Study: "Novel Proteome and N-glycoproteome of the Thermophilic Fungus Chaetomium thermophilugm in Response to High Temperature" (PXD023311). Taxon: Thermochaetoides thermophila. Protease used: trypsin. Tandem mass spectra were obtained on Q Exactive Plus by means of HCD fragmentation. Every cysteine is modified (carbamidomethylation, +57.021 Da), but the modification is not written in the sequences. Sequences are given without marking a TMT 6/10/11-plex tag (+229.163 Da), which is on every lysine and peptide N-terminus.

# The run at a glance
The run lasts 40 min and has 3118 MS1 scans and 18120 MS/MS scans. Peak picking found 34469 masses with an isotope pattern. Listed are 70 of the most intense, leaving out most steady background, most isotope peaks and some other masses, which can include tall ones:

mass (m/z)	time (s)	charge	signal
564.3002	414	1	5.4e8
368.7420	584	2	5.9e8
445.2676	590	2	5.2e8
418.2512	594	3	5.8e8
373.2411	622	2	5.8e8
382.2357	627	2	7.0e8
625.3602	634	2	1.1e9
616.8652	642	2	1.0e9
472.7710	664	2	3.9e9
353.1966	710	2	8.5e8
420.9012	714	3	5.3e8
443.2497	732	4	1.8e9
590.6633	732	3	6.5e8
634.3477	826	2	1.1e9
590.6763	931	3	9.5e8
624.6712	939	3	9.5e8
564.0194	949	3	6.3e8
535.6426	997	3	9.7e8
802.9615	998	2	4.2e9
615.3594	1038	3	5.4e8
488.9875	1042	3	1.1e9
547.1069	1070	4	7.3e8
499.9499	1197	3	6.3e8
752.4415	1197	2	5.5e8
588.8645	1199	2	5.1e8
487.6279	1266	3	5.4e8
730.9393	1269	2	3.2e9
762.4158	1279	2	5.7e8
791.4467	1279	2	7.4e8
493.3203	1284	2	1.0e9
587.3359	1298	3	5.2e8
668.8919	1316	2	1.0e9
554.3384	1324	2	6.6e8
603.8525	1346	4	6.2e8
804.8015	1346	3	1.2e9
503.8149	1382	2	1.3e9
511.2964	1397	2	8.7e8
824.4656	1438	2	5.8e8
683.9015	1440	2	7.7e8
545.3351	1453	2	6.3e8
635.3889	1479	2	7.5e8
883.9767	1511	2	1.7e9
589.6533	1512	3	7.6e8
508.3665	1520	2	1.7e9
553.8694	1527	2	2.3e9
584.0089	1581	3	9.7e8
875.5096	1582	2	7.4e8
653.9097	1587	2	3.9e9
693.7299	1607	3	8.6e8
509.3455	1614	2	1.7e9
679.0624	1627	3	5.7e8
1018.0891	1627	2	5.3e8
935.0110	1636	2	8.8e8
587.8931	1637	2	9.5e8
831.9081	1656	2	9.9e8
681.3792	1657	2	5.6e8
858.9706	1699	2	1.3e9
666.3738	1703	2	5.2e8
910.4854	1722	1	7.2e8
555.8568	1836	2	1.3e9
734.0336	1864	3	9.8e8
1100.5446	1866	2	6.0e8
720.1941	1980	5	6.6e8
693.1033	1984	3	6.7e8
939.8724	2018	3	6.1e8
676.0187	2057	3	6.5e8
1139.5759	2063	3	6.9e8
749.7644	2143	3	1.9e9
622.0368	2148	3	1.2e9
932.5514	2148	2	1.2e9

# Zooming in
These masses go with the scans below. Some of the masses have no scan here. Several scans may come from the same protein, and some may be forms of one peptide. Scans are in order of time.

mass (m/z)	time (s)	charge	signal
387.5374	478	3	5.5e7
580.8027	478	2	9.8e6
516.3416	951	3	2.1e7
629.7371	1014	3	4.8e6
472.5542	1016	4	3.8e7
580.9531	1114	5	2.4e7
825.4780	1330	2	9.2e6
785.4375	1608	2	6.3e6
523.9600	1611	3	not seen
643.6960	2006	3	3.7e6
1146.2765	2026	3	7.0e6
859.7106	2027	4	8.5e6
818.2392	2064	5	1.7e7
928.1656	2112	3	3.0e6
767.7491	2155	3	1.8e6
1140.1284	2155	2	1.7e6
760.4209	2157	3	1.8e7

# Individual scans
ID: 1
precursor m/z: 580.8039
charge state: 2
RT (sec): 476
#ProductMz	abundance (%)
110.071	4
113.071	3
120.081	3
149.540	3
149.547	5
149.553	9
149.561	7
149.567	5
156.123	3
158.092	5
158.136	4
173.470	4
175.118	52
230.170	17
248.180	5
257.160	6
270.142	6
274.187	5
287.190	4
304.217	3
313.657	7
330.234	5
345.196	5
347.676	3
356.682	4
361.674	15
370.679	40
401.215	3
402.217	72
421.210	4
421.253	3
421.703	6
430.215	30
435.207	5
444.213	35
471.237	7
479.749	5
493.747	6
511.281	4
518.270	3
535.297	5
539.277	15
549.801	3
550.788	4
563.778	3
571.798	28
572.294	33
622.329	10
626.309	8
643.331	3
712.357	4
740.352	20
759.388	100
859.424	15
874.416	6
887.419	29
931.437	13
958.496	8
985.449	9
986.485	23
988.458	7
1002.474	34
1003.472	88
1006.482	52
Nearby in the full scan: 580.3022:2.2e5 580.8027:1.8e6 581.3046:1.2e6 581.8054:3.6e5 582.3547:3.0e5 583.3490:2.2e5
Interpretation: GDHSNFVR
Reliability: 99%
Peak annotations: 110.071: immonium H, 120.081: immonium F, 158.092: y1-NH3+, 175.118: y1+, 230.170: tag ion, 257.160: y2-NH3+, 274.187: y2+, 287.190: b1+, 313.657: b4++, 361.674: b5-H2O++, 370.679: b5++, 402.217: b2+, 421.253: y3+, 435.207: b6-H2O++, 444.213: b6++, 493.747: b7++, 511.281: a3+, 518.270: y4-NH3+, 535.297: y4+, 539.277: b3+, 571.798: parent-H2O++, 572.294: parent-NH3++, 622.329: y5+, 626.309: b4+, 712.357: a5+, 740.352: b5+, 759.388: y6+, 859.424: a6+, 874.416: y7+, 887.419: b6+, 958.496: a7+, 986.485: b7+

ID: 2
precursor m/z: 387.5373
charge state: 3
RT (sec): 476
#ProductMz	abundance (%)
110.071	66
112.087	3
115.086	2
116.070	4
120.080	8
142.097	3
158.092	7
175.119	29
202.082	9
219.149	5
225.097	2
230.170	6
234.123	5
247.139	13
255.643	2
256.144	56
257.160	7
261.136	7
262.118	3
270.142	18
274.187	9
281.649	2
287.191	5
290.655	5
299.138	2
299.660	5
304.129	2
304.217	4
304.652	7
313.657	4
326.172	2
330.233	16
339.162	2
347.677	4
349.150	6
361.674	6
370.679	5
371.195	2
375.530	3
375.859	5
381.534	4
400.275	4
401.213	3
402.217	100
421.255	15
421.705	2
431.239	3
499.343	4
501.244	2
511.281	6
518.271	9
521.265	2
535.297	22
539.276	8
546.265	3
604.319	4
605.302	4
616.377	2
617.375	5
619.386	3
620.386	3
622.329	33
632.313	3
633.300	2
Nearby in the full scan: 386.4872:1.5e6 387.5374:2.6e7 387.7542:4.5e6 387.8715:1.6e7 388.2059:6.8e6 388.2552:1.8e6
Same neutral mass as scan 1, in a different charge state and at about the same time. The peaks in common include scan 1's b3+, b4++, b5++, y1+, y2+, y3+, y4+ and y5+.
Interpretation: GDHSNFVR
Reliability: 99%
Peak annotations: 110.071: immonium H, 112.087: immonium R-NH3, 120.080: immonium F, 158.092: y1-NH3+, 175.119: y1+, 202.082: internal SN, 225.097: internal HS, 230.170: tag ion, 234.123: internal NF-CO, 257.160: y2-NH3+, 261.136: b3-H2O++, 262.118: internal NF, 270.142: b3++, 274.187: y2+, 287.191: b1+, 304.652: b4-H2O++, 313.657: b4++, 349.150: internal SNF, 361.674: b5-H2O++, 370.679: b5++, 371.195: y6-H2O++, 381.534: parent-H2O+++, 402.217: b2+, 421.255: y3+, 511.281: a3+, 518.271: y4-NH3+, 521.265: b3-H2O+, 535.297: y4+, 539.276: b3+, 604.319: y5-H2O+, 605.302: y5-NH3+, 622.329: y5+

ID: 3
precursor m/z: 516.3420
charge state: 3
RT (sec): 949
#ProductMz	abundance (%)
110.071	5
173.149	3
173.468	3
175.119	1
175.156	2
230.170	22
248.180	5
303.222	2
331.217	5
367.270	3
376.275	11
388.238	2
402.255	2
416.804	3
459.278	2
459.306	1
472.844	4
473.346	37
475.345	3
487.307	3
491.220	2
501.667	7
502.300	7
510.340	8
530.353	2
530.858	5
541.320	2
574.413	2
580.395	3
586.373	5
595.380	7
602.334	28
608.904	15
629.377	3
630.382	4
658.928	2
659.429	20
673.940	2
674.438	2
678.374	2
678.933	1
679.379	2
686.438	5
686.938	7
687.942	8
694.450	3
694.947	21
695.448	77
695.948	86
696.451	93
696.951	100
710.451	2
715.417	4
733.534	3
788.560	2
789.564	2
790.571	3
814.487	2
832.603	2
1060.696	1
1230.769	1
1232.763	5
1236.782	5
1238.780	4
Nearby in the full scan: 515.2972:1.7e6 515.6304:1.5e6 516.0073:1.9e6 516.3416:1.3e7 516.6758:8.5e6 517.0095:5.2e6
Interpretation: TGVDIVKK
Reliability: 99%
Peak annotations: 230.170: tag ion, 303.222: a1+, 331.217: b1+, 367.270: y2++, 376.275: y1+, 388.238: b2+, 416.804: y3++, 473.346: y4++, 487.307: b3+, 510.340: parent-H2O+++, 530.858: y5++, 580.395: y6++, 586.373: b7++, 602.334: b4+, 608.904: y7++, 715.417: b5+, 733.534: y2+, 814.487: b6+, 832.603: y3+

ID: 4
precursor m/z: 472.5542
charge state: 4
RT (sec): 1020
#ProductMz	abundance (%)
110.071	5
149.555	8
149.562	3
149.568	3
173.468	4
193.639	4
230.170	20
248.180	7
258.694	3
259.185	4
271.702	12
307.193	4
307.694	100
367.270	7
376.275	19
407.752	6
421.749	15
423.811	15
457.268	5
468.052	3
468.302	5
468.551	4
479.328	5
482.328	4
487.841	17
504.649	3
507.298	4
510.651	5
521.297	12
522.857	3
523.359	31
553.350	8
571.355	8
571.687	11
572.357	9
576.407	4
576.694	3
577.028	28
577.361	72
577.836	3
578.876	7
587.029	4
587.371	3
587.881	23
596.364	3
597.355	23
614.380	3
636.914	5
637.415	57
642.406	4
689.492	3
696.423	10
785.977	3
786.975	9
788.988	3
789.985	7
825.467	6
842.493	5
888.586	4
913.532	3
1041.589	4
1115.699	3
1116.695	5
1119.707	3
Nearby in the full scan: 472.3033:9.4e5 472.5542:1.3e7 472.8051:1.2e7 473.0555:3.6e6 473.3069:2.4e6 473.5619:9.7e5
Interpretation: RLDVEAQLKK
Reliability: 99%
Peak annotations: 193.639: b1++, 230.170: tag ion, 307.694: b3++, 367.270: y2++, 376.275: y1+, 421.749: b5++, 423.811: y3++, 457.268: b6++, 468.052: parent-H2O++++, 468.302: parent-NH3++++, 468.551: parent-NH3++++ isotope, 479.328: y4-NH3++, 482.328: b2-NH3+, 487.841: y4++, 504.649: b9+++, 521.297: b7++, 523.359: y5++, 577.836: b8++, 578.876: y6-H2O++, 587.881: y6++, 597.355: b3-NH3+, 614.380: b3+, 637.415: y7++, 696.423: b4-NH3+, 825.467: b5-NH3+, 842.493: b5+, 913.532: b6+, 1041.589: b7+

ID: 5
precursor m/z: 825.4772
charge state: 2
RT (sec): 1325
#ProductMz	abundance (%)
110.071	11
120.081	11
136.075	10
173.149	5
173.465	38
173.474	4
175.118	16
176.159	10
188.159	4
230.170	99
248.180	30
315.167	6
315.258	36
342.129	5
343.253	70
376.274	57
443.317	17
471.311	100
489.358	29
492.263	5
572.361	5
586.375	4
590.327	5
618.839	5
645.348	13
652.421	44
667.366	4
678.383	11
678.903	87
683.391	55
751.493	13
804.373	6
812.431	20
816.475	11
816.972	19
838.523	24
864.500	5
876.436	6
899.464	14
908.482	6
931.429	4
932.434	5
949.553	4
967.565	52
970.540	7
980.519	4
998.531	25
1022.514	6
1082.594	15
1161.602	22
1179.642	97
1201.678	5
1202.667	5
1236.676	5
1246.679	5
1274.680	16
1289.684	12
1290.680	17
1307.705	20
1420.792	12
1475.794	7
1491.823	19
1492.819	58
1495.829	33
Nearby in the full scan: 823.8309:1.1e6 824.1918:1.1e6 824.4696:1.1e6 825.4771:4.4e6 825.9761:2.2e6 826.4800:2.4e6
Interpretation: IQPN[Deamidated]ESVYIK
Reliability: 99%
Peak annotations: 136.075: immonium Y, 230.170: tag ion, 315.258: a1+, 342.129: internal PN[Deamidated]E, 343.253: b1+, 376.274: y1+, 443.317: a2+, 471.311: b2+, 489.358: y2+, 590.327: y8++, 645.348: y9-H2O++, 652.421: y3+, 683.391: b4+, 751.493: y4+, 812.431: b5+, 816.475: parent-H2O++, 816.972: parent-NH3++, 838.523: y5+, 899.464: b6+, 949.553: y6-H2O+, 967.565: y6+, 970.540: a7+, 980.519: b7-H2O+, 998.531: b7+, 1082.594: y7+, 1161.602: b8+, 1179.642: y8+, 1246.679: a9+, 1274.680: b9+, 1289.684: y9-H2O+, 1290.680: y9-NH3+, 1307.705: y9+

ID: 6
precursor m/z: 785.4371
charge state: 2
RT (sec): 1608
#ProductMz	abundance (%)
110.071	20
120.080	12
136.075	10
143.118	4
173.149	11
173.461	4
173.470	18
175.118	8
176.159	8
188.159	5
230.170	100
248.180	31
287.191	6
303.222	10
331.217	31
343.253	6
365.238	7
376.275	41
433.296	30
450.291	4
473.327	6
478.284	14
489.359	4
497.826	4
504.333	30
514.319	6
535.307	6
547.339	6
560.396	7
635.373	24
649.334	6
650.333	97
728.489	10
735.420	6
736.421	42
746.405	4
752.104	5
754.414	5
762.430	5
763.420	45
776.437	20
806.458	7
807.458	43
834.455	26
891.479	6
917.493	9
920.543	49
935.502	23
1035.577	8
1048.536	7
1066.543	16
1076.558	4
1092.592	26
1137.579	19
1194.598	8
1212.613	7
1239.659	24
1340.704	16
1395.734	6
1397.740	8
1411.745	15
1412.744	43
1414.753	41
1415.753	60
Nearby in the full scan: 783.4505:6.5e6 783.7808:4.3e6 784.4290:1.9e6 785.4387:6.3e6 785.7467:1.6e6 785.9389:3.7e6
Interpretation: TFGDIATMAGK
Reliability: 99%
Peak annotations: 120.080: immonium F, 230.170: tag ion, 303.222: a1+, 331.217: b1+, 376.275: y1+, 433.296: y2+, 450.291: a2+, 478.284: b2+, 504.333: y3+, 535.307: b3+, 635.373: y4+, 650.333: b4+, 735.420: a5+, 736.421: y5+, 763.420: b5+, 776.437: parent-H2O++, 806.458: a6+, 807.458: y6+, 834.455: b6+, 917.493: b7-H2O+, 920.543: y7+, 935.502: b7+, 1035.577: y8+, 1048.536: b8-H2O+, 1066.543: b8+, 1092.592: y9+, 1137.579: b9+, 1194.598: b10+, 1239.659: y10+

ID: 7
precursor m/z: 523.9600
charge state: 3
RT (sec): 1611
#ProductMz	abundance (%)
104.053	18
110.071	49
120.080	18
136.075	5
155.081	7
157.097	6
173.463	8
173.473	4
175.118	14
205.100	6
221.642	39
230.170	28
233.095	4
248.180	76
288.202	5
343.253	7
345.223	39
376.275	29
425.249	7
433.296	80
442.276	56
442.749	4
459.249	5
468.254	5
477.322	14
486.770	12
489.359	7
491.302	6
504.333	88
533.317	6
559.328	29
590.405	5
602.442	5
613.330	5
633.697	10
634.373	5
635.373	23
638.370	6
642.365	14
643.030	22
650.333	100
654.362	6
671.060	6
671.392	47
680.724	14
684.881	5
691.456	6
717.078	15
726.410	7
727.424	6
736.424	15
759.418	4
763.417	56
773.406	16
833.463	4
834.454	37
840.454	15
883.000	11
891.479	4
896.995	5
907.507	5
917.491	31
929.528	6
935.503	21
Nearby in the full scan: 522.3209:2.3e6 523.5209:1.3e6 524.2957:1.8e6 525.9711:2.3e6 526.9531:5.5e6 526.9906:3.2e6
Same neutral mass as scan 6, in a different charge state and at about the same time. Shared peaks include that scan's b5+, b6+, b7+, y1+, y2+, y3+, y4+ and y5+.
Interpretation: TFGDIATMAGK
Reliability: 99%
Peak annotations: 104.053: immonium M, 120.080: immonium F, 205.100: internal TM-CO, 230.170: tag ion, 233.095: internal TM, 376.275: y1+, 433.296: y2+, 504.333: y3+, 635.373: y4+, 650.333: b4+, 736.424: y5+, 763.417: b5+, 834.454: b6+, 907.507: a7+, 917.491: b7-H2O+, 935.503: b7+

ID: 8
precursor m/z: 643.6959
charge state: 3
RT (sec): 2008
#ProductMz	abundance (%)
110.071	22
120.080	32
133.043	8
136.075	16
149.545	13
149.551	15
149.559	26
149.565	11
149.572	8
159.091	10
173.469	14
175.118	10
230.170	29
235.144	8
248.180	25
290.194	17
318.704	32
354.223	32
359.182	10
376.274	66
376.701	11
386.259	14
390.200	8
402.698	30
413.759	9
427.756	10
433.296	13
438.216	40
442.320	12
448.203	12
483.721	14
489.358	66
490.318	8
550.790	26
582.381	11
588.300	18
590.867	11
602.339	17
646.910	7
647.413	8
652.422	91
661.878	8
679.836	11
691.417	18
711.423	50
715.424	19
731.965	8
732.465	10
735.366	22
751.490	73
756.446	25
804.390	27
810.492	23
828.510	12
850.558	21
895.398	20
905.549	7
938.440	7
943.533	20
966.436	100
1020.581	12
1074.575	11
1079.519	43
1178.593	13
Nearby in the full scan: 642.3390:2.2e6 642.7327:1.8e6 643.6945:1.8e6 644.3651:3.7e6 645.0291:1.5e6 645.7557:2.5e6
Interpretation: CPTFCALVVYIK
Reliability: 99%
Peak annotations: 120.080: immonium F, 133.043: immonium C(cam), 136.075: immonium Y, 230.170: tag ion, 376.274: y1+, 390.200: b1+, 489.358: y2+, 588.300: b3+, 652.422: y3+, 735.366: b4+, 751.490: y4+, 850.558: y5+, 895.398: b5+, 938.440: a6+, 966.436: b6+, 1079.519: b7+, 1178.593: b8+

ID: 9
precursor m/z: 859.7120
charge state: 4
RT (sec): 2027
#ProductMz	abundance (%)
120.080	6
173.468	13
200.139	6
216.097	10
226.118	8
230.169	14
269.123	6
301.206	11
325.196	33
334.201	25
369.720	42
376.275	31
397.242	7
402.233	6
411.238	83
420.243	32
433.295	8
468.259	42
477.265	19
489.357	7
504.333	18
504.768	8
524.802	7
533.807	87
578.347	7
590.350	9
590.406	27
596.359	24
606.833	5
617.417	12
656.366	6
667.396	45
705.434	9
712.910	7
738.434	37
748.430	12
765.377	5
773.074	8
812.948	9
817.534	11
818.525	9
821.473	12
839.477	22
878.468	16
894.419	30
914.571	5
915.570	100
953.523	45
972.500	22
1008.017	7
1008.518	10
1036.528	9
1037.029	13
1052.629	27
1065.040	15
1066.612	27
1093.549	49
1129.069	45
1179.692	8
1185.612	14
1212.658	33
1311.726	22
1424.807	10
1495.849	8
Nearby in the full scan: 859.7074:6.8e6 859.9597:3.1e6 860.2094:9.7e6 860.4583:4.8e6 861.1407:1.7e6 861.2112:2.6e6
Interpretation: APPTAATNLIAGGGAGMMEALVCHPLDTIK
Reliability: 99%
Peak annotations: 216.097: internal TN, 230.169: tag ion, 301.206: b1+, 376.275: y1+, 489.357: y2+, 578.347: b4-H2O+, 590.406: y3+, 596.359: b4+, 606.833: y8++, 656.366: y9++, 667.396: b5+, 705.434: y4+, 712.910: y10++, 738.434: b6+, 748.430: y11++, 812.948: y12++, 818.525: y5+, 821.473: b7-H2O+, 839.477: b7+, 878.468: y13++, 915.570: y6+, 953.523: b8+, 972.500: y15++, 1008.017: y16++, 1008.518: y16++ isotope, 1036.528: y17++, 1037.029: y17++ isotope, 1052.629: y7+, 1065.040: y18++, 1066.612: b9+, 1093.549: y19++, 1129.069: y20++, 1179.692: b10+, 1185.612: y21++, 1212.658: y8+, 1311.726: y9+, 1424.807: y10+, 1495.849: y11+

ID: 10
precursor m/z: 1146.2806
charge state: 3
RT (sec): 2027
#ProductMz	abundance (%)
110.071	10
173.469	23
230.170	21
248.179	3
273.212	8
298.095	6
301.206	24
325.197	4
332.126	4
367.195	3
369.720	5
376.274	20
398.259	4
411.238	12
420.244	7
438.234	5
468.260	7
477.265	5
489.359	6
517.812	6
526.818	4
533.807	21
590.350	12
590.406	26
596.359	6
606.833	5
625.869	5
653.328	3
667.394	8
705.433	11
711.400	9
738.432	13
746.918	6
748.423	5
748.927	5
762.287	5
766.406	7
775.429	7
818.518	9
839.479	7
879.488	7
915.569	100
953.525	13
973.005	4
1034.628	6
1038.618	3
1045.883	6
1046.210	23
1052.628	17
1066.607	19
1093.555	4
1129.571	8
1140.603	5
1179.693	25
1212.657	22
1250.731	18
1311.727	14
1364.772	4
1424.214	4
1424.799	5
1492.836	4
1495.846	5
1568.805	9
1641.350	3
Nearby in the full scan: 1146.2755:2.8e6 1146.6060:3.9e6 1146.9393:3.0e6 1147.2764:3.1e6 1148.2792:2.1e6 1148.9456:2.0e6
Interpretation: APPTAATNLIAGGGAGMMEALVCHPLDTIK as its M+1 isotope
Reliability: 99%
Peak annotations: 110.071: immonium H, 230.170: tag ion, 273.212: a1+, 298.095: internal CH, 301.206: b1+, 332.126: internal MEA, 367.195: internal PPTA, 376.274: y1+, 398.259: b2+, 438.234: internal PPTAA, 489.359: y2+, 517.812: y7-H2O++, 526.818: y7++, 590.406: y3+, 596.359: b4+, 606.833: y8++, 667.394: b5+, 705.433: y4+, 738.432: b6+, 748.423: y11++, 748.927: y11++ isotope, 818.518: y5+, 839.479: b7+, 915.569: y6+, 953.525: b8+, 1038.618: a9+, 1045.883: y29+++, 1046.210: y29+++ isotope, 1052.628: y7+, 1066.607: b9+, 1093.555: y19++, 1179.693: b10+, 1212.657: y8+, 1250.731: b11+, 1311.727: y9+, 1364.772: b13+, 1424.799: y10+, 1492.836: b15+, 1495.846: y11+

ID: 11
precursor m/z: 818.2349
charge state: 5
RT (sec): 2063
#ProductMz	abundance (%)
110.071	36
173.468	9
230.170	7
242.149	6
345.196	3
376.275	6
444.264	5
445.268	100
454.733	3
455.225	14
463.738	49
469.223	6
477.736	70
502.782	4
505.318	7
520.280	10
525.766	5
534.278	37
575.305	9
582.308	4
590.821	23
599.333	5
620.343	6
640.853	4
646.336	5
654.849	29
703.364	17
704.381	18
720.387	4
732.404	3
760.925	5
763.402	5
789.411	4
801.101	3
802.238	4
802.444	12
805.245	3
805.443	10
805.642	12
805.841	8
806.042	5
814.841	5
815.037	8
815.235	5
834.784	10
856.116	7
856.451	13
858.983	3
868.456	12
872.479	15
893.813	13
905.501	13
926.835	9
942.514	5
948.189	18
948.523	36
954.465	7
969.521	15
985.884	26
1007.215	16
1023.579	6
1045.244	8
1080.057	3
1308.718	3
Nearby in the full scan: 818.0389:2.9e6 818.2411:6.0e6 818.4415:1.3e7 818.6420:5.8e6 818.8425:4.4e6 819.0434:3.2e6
Interpretation: DVMQNHLLQVLTLLAM[Oxidation]ER[Deamidated]PISFSAEDIRDEK
Reliability: 85%
Peak annotations: 110.071: immonium H, 230.170: tag ion, 242.149: internal LQ, 345.196: b1+, 376.275: y1+, 444.264: b2+, 445.268: y5++, 469.223: b6-NH3++, 477.736: b6++, 502.782: y6++, 505.318: y2+, 525.766: b7-NH3++, 534.278: b7++, 575.305: b3+, 582.308: b8-NH3++, 590.821: b8++, 620.343: y3+, 646.336: y9++, 654.849: b9++, 703.364: b4+, 704.381: b10++, 760.925: b11++, 802.444: b12-H2O++, 856.451: y20+++, 858.983: b13-H2O++, 868.456: y13++, 954.465: b6+, 1045.244: y25+++

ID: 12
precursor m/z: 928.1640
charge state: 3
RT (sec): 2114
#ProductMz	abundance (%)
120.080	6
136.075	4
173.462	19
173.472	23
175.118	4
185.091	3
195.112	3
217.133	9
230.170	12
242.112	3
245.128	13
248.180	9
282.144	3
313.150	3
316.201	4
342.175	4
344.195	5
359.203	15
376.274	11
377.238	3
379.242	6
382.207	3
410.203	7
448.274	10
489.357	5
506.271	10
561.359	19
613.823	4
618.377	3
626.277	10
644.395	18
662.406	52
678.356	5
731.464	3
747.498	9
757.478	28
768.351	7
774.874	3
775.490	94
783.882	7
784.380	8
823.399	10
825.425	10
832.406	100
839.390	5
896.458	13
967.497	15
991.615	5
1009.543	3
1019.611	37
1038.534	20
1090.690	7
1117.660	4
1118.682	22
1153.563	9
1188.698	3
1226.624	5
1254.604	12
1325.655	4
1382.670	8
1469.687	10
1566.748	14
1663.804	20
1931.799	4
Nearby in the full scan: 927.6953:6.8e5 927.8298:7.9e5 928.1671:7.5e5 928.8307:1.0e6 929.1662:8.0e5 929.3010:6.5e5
Interpretation: FAITIPFVPPSGATDAAAFTAFPSR as its M+1 isotope
Reliability: 99%
Peak annotations: 120.080: immonium F, 175.118: y1+, 185.091: internal PS, 195.112: internal PP, 217.133: internal PF-CO, 230.170: tag ion, 242.112: internal PSG, 245.128: internal PF, 282.144: internal PPS, 313.150: internal PSGA, 342.175: y3-NH3+, 344.195: internal PFV, 359.203: y3+, 377.238: b1+, 410.203: internal PPSGA, 448.274: b2+, 506.271: y4+, 561.359: b3+, 644.395: b4-H2O+, 662.406: b4+, 678.356: y6+, 747.498: a5+, 757.478: b5-H2O+, 774.874: y16-H2O++, 775.490: b5+, 783.882: y16++, 784.380: y16++ isotope, 823.399: y17-H2O++, 825.425: y7+, 832.406: y17++, 896.458: y8+, 967.497: y9+, 991.615: a7+, 1019.611: b7+, 1038.534: y10+, 1090.690: a8+, 1118.682: b8+, 1153.563: y11+, 1254.604: y12+, 1325.655: y13+, 1382.670: y14+, 1469.687: y15+, 1566.748: y16+, 1663.804: y17+

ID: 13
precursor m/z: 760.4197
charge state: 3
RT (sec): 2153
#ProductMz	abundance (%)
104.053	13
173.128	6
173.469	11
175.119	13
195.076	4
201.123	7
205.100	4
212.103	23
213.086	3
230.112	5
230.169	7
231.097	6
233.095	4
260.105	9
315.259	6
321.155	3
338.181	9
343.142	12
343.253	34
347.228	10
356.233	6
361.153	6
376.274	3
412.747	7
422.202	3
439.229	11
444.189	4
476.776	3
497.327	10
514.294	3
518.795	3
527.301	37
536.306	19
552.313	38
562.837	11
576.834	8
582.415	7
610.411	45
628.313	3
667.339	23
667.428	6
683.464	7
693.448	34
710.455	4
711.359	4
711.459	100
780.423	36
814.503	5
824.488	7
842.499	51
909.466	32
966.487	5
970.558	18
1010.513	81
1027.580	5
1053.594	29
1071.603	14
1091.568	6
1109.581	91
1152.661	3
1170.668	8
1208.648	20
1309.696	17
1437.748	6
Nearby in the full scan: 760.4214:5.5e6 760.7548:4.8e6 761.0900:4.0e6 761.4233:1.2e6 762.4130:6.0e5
Interpretation: LPGLTMQTVVTELDLTYR
Reliability: 99%
Peak annotations: 104.053: immonium M, 173.128: internal TV-CO, 175.119: y1+, 201.123: internal TV, 205.100: internal TM-CO, 212.103: internal QT-H2O, 213.086: internal TE-H2O, 230.112: internal QT, 230.169: tag ion, 231.097: internal TE, 233.095: internal TM, 260.105: internal MQ, 315.259: a1+, 321.155: y2-NH3+, 338.181: y2+, 343.142: internal TMQ-H2O, 343.253: b1+, 361.153: internal TMQ, 422.202: y3-NH3+, 439.229: y3+, 497.327: b3+, 552.313: y4+, 582.415: a4+, 610.411: b4+, 628.313: internal PGLTMQ, 667.339: y5+, 683.464: a5+, 693.448: b5-H2O+, 711.459: b5+, 780.423: y6+, 814.503: a6+, 824.488: b6-H2O+, 842.499: b6+, 909.466: y7+, 970.558: b7+, 1010.513: y8+, 1053.594: b8-H2O+, 1071.603: b8+, 1091.568: y9-H2O+, 1109.581: y9+, 1152.661: b9-H2O+, 1170.668: b9+, 1208.648: y10+, 1309.696: y11+, 1437.748: y12+

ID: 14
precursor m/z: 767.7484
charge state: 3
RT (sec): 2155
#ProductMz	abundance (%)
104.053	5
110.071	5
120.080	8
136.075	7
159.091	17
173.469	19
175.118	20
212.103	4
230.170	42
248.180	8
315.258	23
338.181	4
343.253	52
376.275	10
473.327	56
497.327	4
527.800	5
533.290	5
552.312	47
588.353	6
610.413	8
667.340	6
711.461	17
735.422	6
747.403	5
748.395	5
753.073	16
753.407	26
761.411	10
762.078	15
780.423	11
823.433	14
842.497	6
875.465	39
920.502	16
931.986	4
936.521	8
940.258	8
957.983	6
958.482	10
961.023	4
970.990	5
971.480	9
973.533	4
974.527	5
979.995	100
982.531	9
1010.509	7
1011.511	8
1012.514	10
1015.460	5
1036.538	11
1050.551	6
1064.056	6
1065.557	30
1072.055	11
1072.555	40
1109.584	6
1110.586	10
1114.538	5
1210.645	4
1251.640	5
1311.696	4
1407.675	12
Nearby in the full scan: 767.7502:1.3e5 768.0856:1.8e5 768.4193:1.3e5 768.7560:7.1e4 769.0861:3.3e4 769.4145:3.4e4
Interpretation: not identified

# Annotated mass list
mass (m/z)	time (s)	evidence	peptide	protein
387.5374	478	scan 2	GDHSNFVR	Glucose-6-phosphate 1-dehydrogenase (G0SCL4)
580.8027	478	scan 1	GDHSNFVR	Glucose-6-phosphate 1-dehydrogenase (G0SCL4)
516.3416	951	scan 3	TGVDIVKK	Putative mitochondrial succinate-fumarate transporter protein (G0S3M5)
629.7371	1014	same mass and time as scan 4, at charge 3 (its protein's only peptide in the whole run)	RLDVEAQLKK	Acetyltransferase-like protein (G0SB91) (rests on one peptide)
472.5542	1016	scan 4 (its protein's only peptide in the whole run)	RLDVEAQLKK	Acetyltransferase-like protein (G0SB91) (rests on one peptide)
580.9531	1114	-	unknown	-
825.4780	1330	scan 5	IQPN[Deamidated]ESVYIK	Glucose-6-phosphate 1-dehydrogenase (G0SCL4)
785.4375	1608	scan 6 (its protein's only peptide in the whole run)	TFGDIATMAGK	Acid phosphatase-like protein (G0S0H0) (rests on one peptide)
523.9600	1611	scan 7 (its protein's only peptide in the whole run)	TFGDIATMAGK	Acid phosphatase-like protein (G0S0H0) (rests on one peptide)
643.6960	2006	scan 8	CPTFCALVVYIK	Glucose-6-phosphate 1-dehydrogenase (G0SCL4)
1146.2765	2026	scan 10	APPTAATNLIAGGGAGMMEALVCHPLDTIK as its M+1 isotope	Putative mitochondrial succinate-fumarate transporter protein (G0S3M5)
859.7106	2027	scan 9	APPTAATNLIAGGGAGMMEALVCHPLDTIK	Putative mitochondrial succinate-fumarate transporter protein (G0S3M5)
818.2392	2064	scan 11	DVMQNHLLQVLTLLAM[Oxidation]ER[Deamidated]PISFSAEDIRDEK	Glucose-6-phosphate 1-dehydrogenase (G0SCL4)
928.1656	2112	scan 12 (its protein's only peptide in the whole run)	FAITIPFVPPSGATDAAAFTAFPSR as its M+1 isotope	Acid phosphatase-like protein (G0S0H0) (rests on one peptide)
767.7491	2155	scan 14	unknown	-
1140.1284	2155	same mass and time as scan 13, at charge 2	LPGLTMQTVVTELDLTYR	Glucose-6-phosphate 1-dehydrogenase (G0SCL4)
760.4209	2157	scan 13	LPGLTMQTVVTELDLTYR	Glucose-6-phosphate 1-dehydrogenase (G0SCL4)

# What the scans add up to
- Scans 1, 2, 5, 8, 11 and 13: 5 peptides of Glucose-6-phosphate 1-dehydrogenase (CTHT_0057650, G0SCL4, Chaetomium thermophilum). These scans cover residues 245-275, 318-329, 377-386, 391-408 and 430-437 of its 576 residues.
- Scans 3, 9 and 10: 2 peptides of Putative mitochondrial succinate-fumarate transporter protein (CTHT_0021790, G0S3M5, Chaetomium thermophilum). These scans cover residues 9-38 and 60-67 of its 333 residues.
- Scans 6, 7 and 12: 2 peptides of Acid phosphatase-like protein (CTHT_0009990, G0S0H0, Chaetomium thermophilum). These scans cover residues 169-179 and 224-248 of its 466 residues.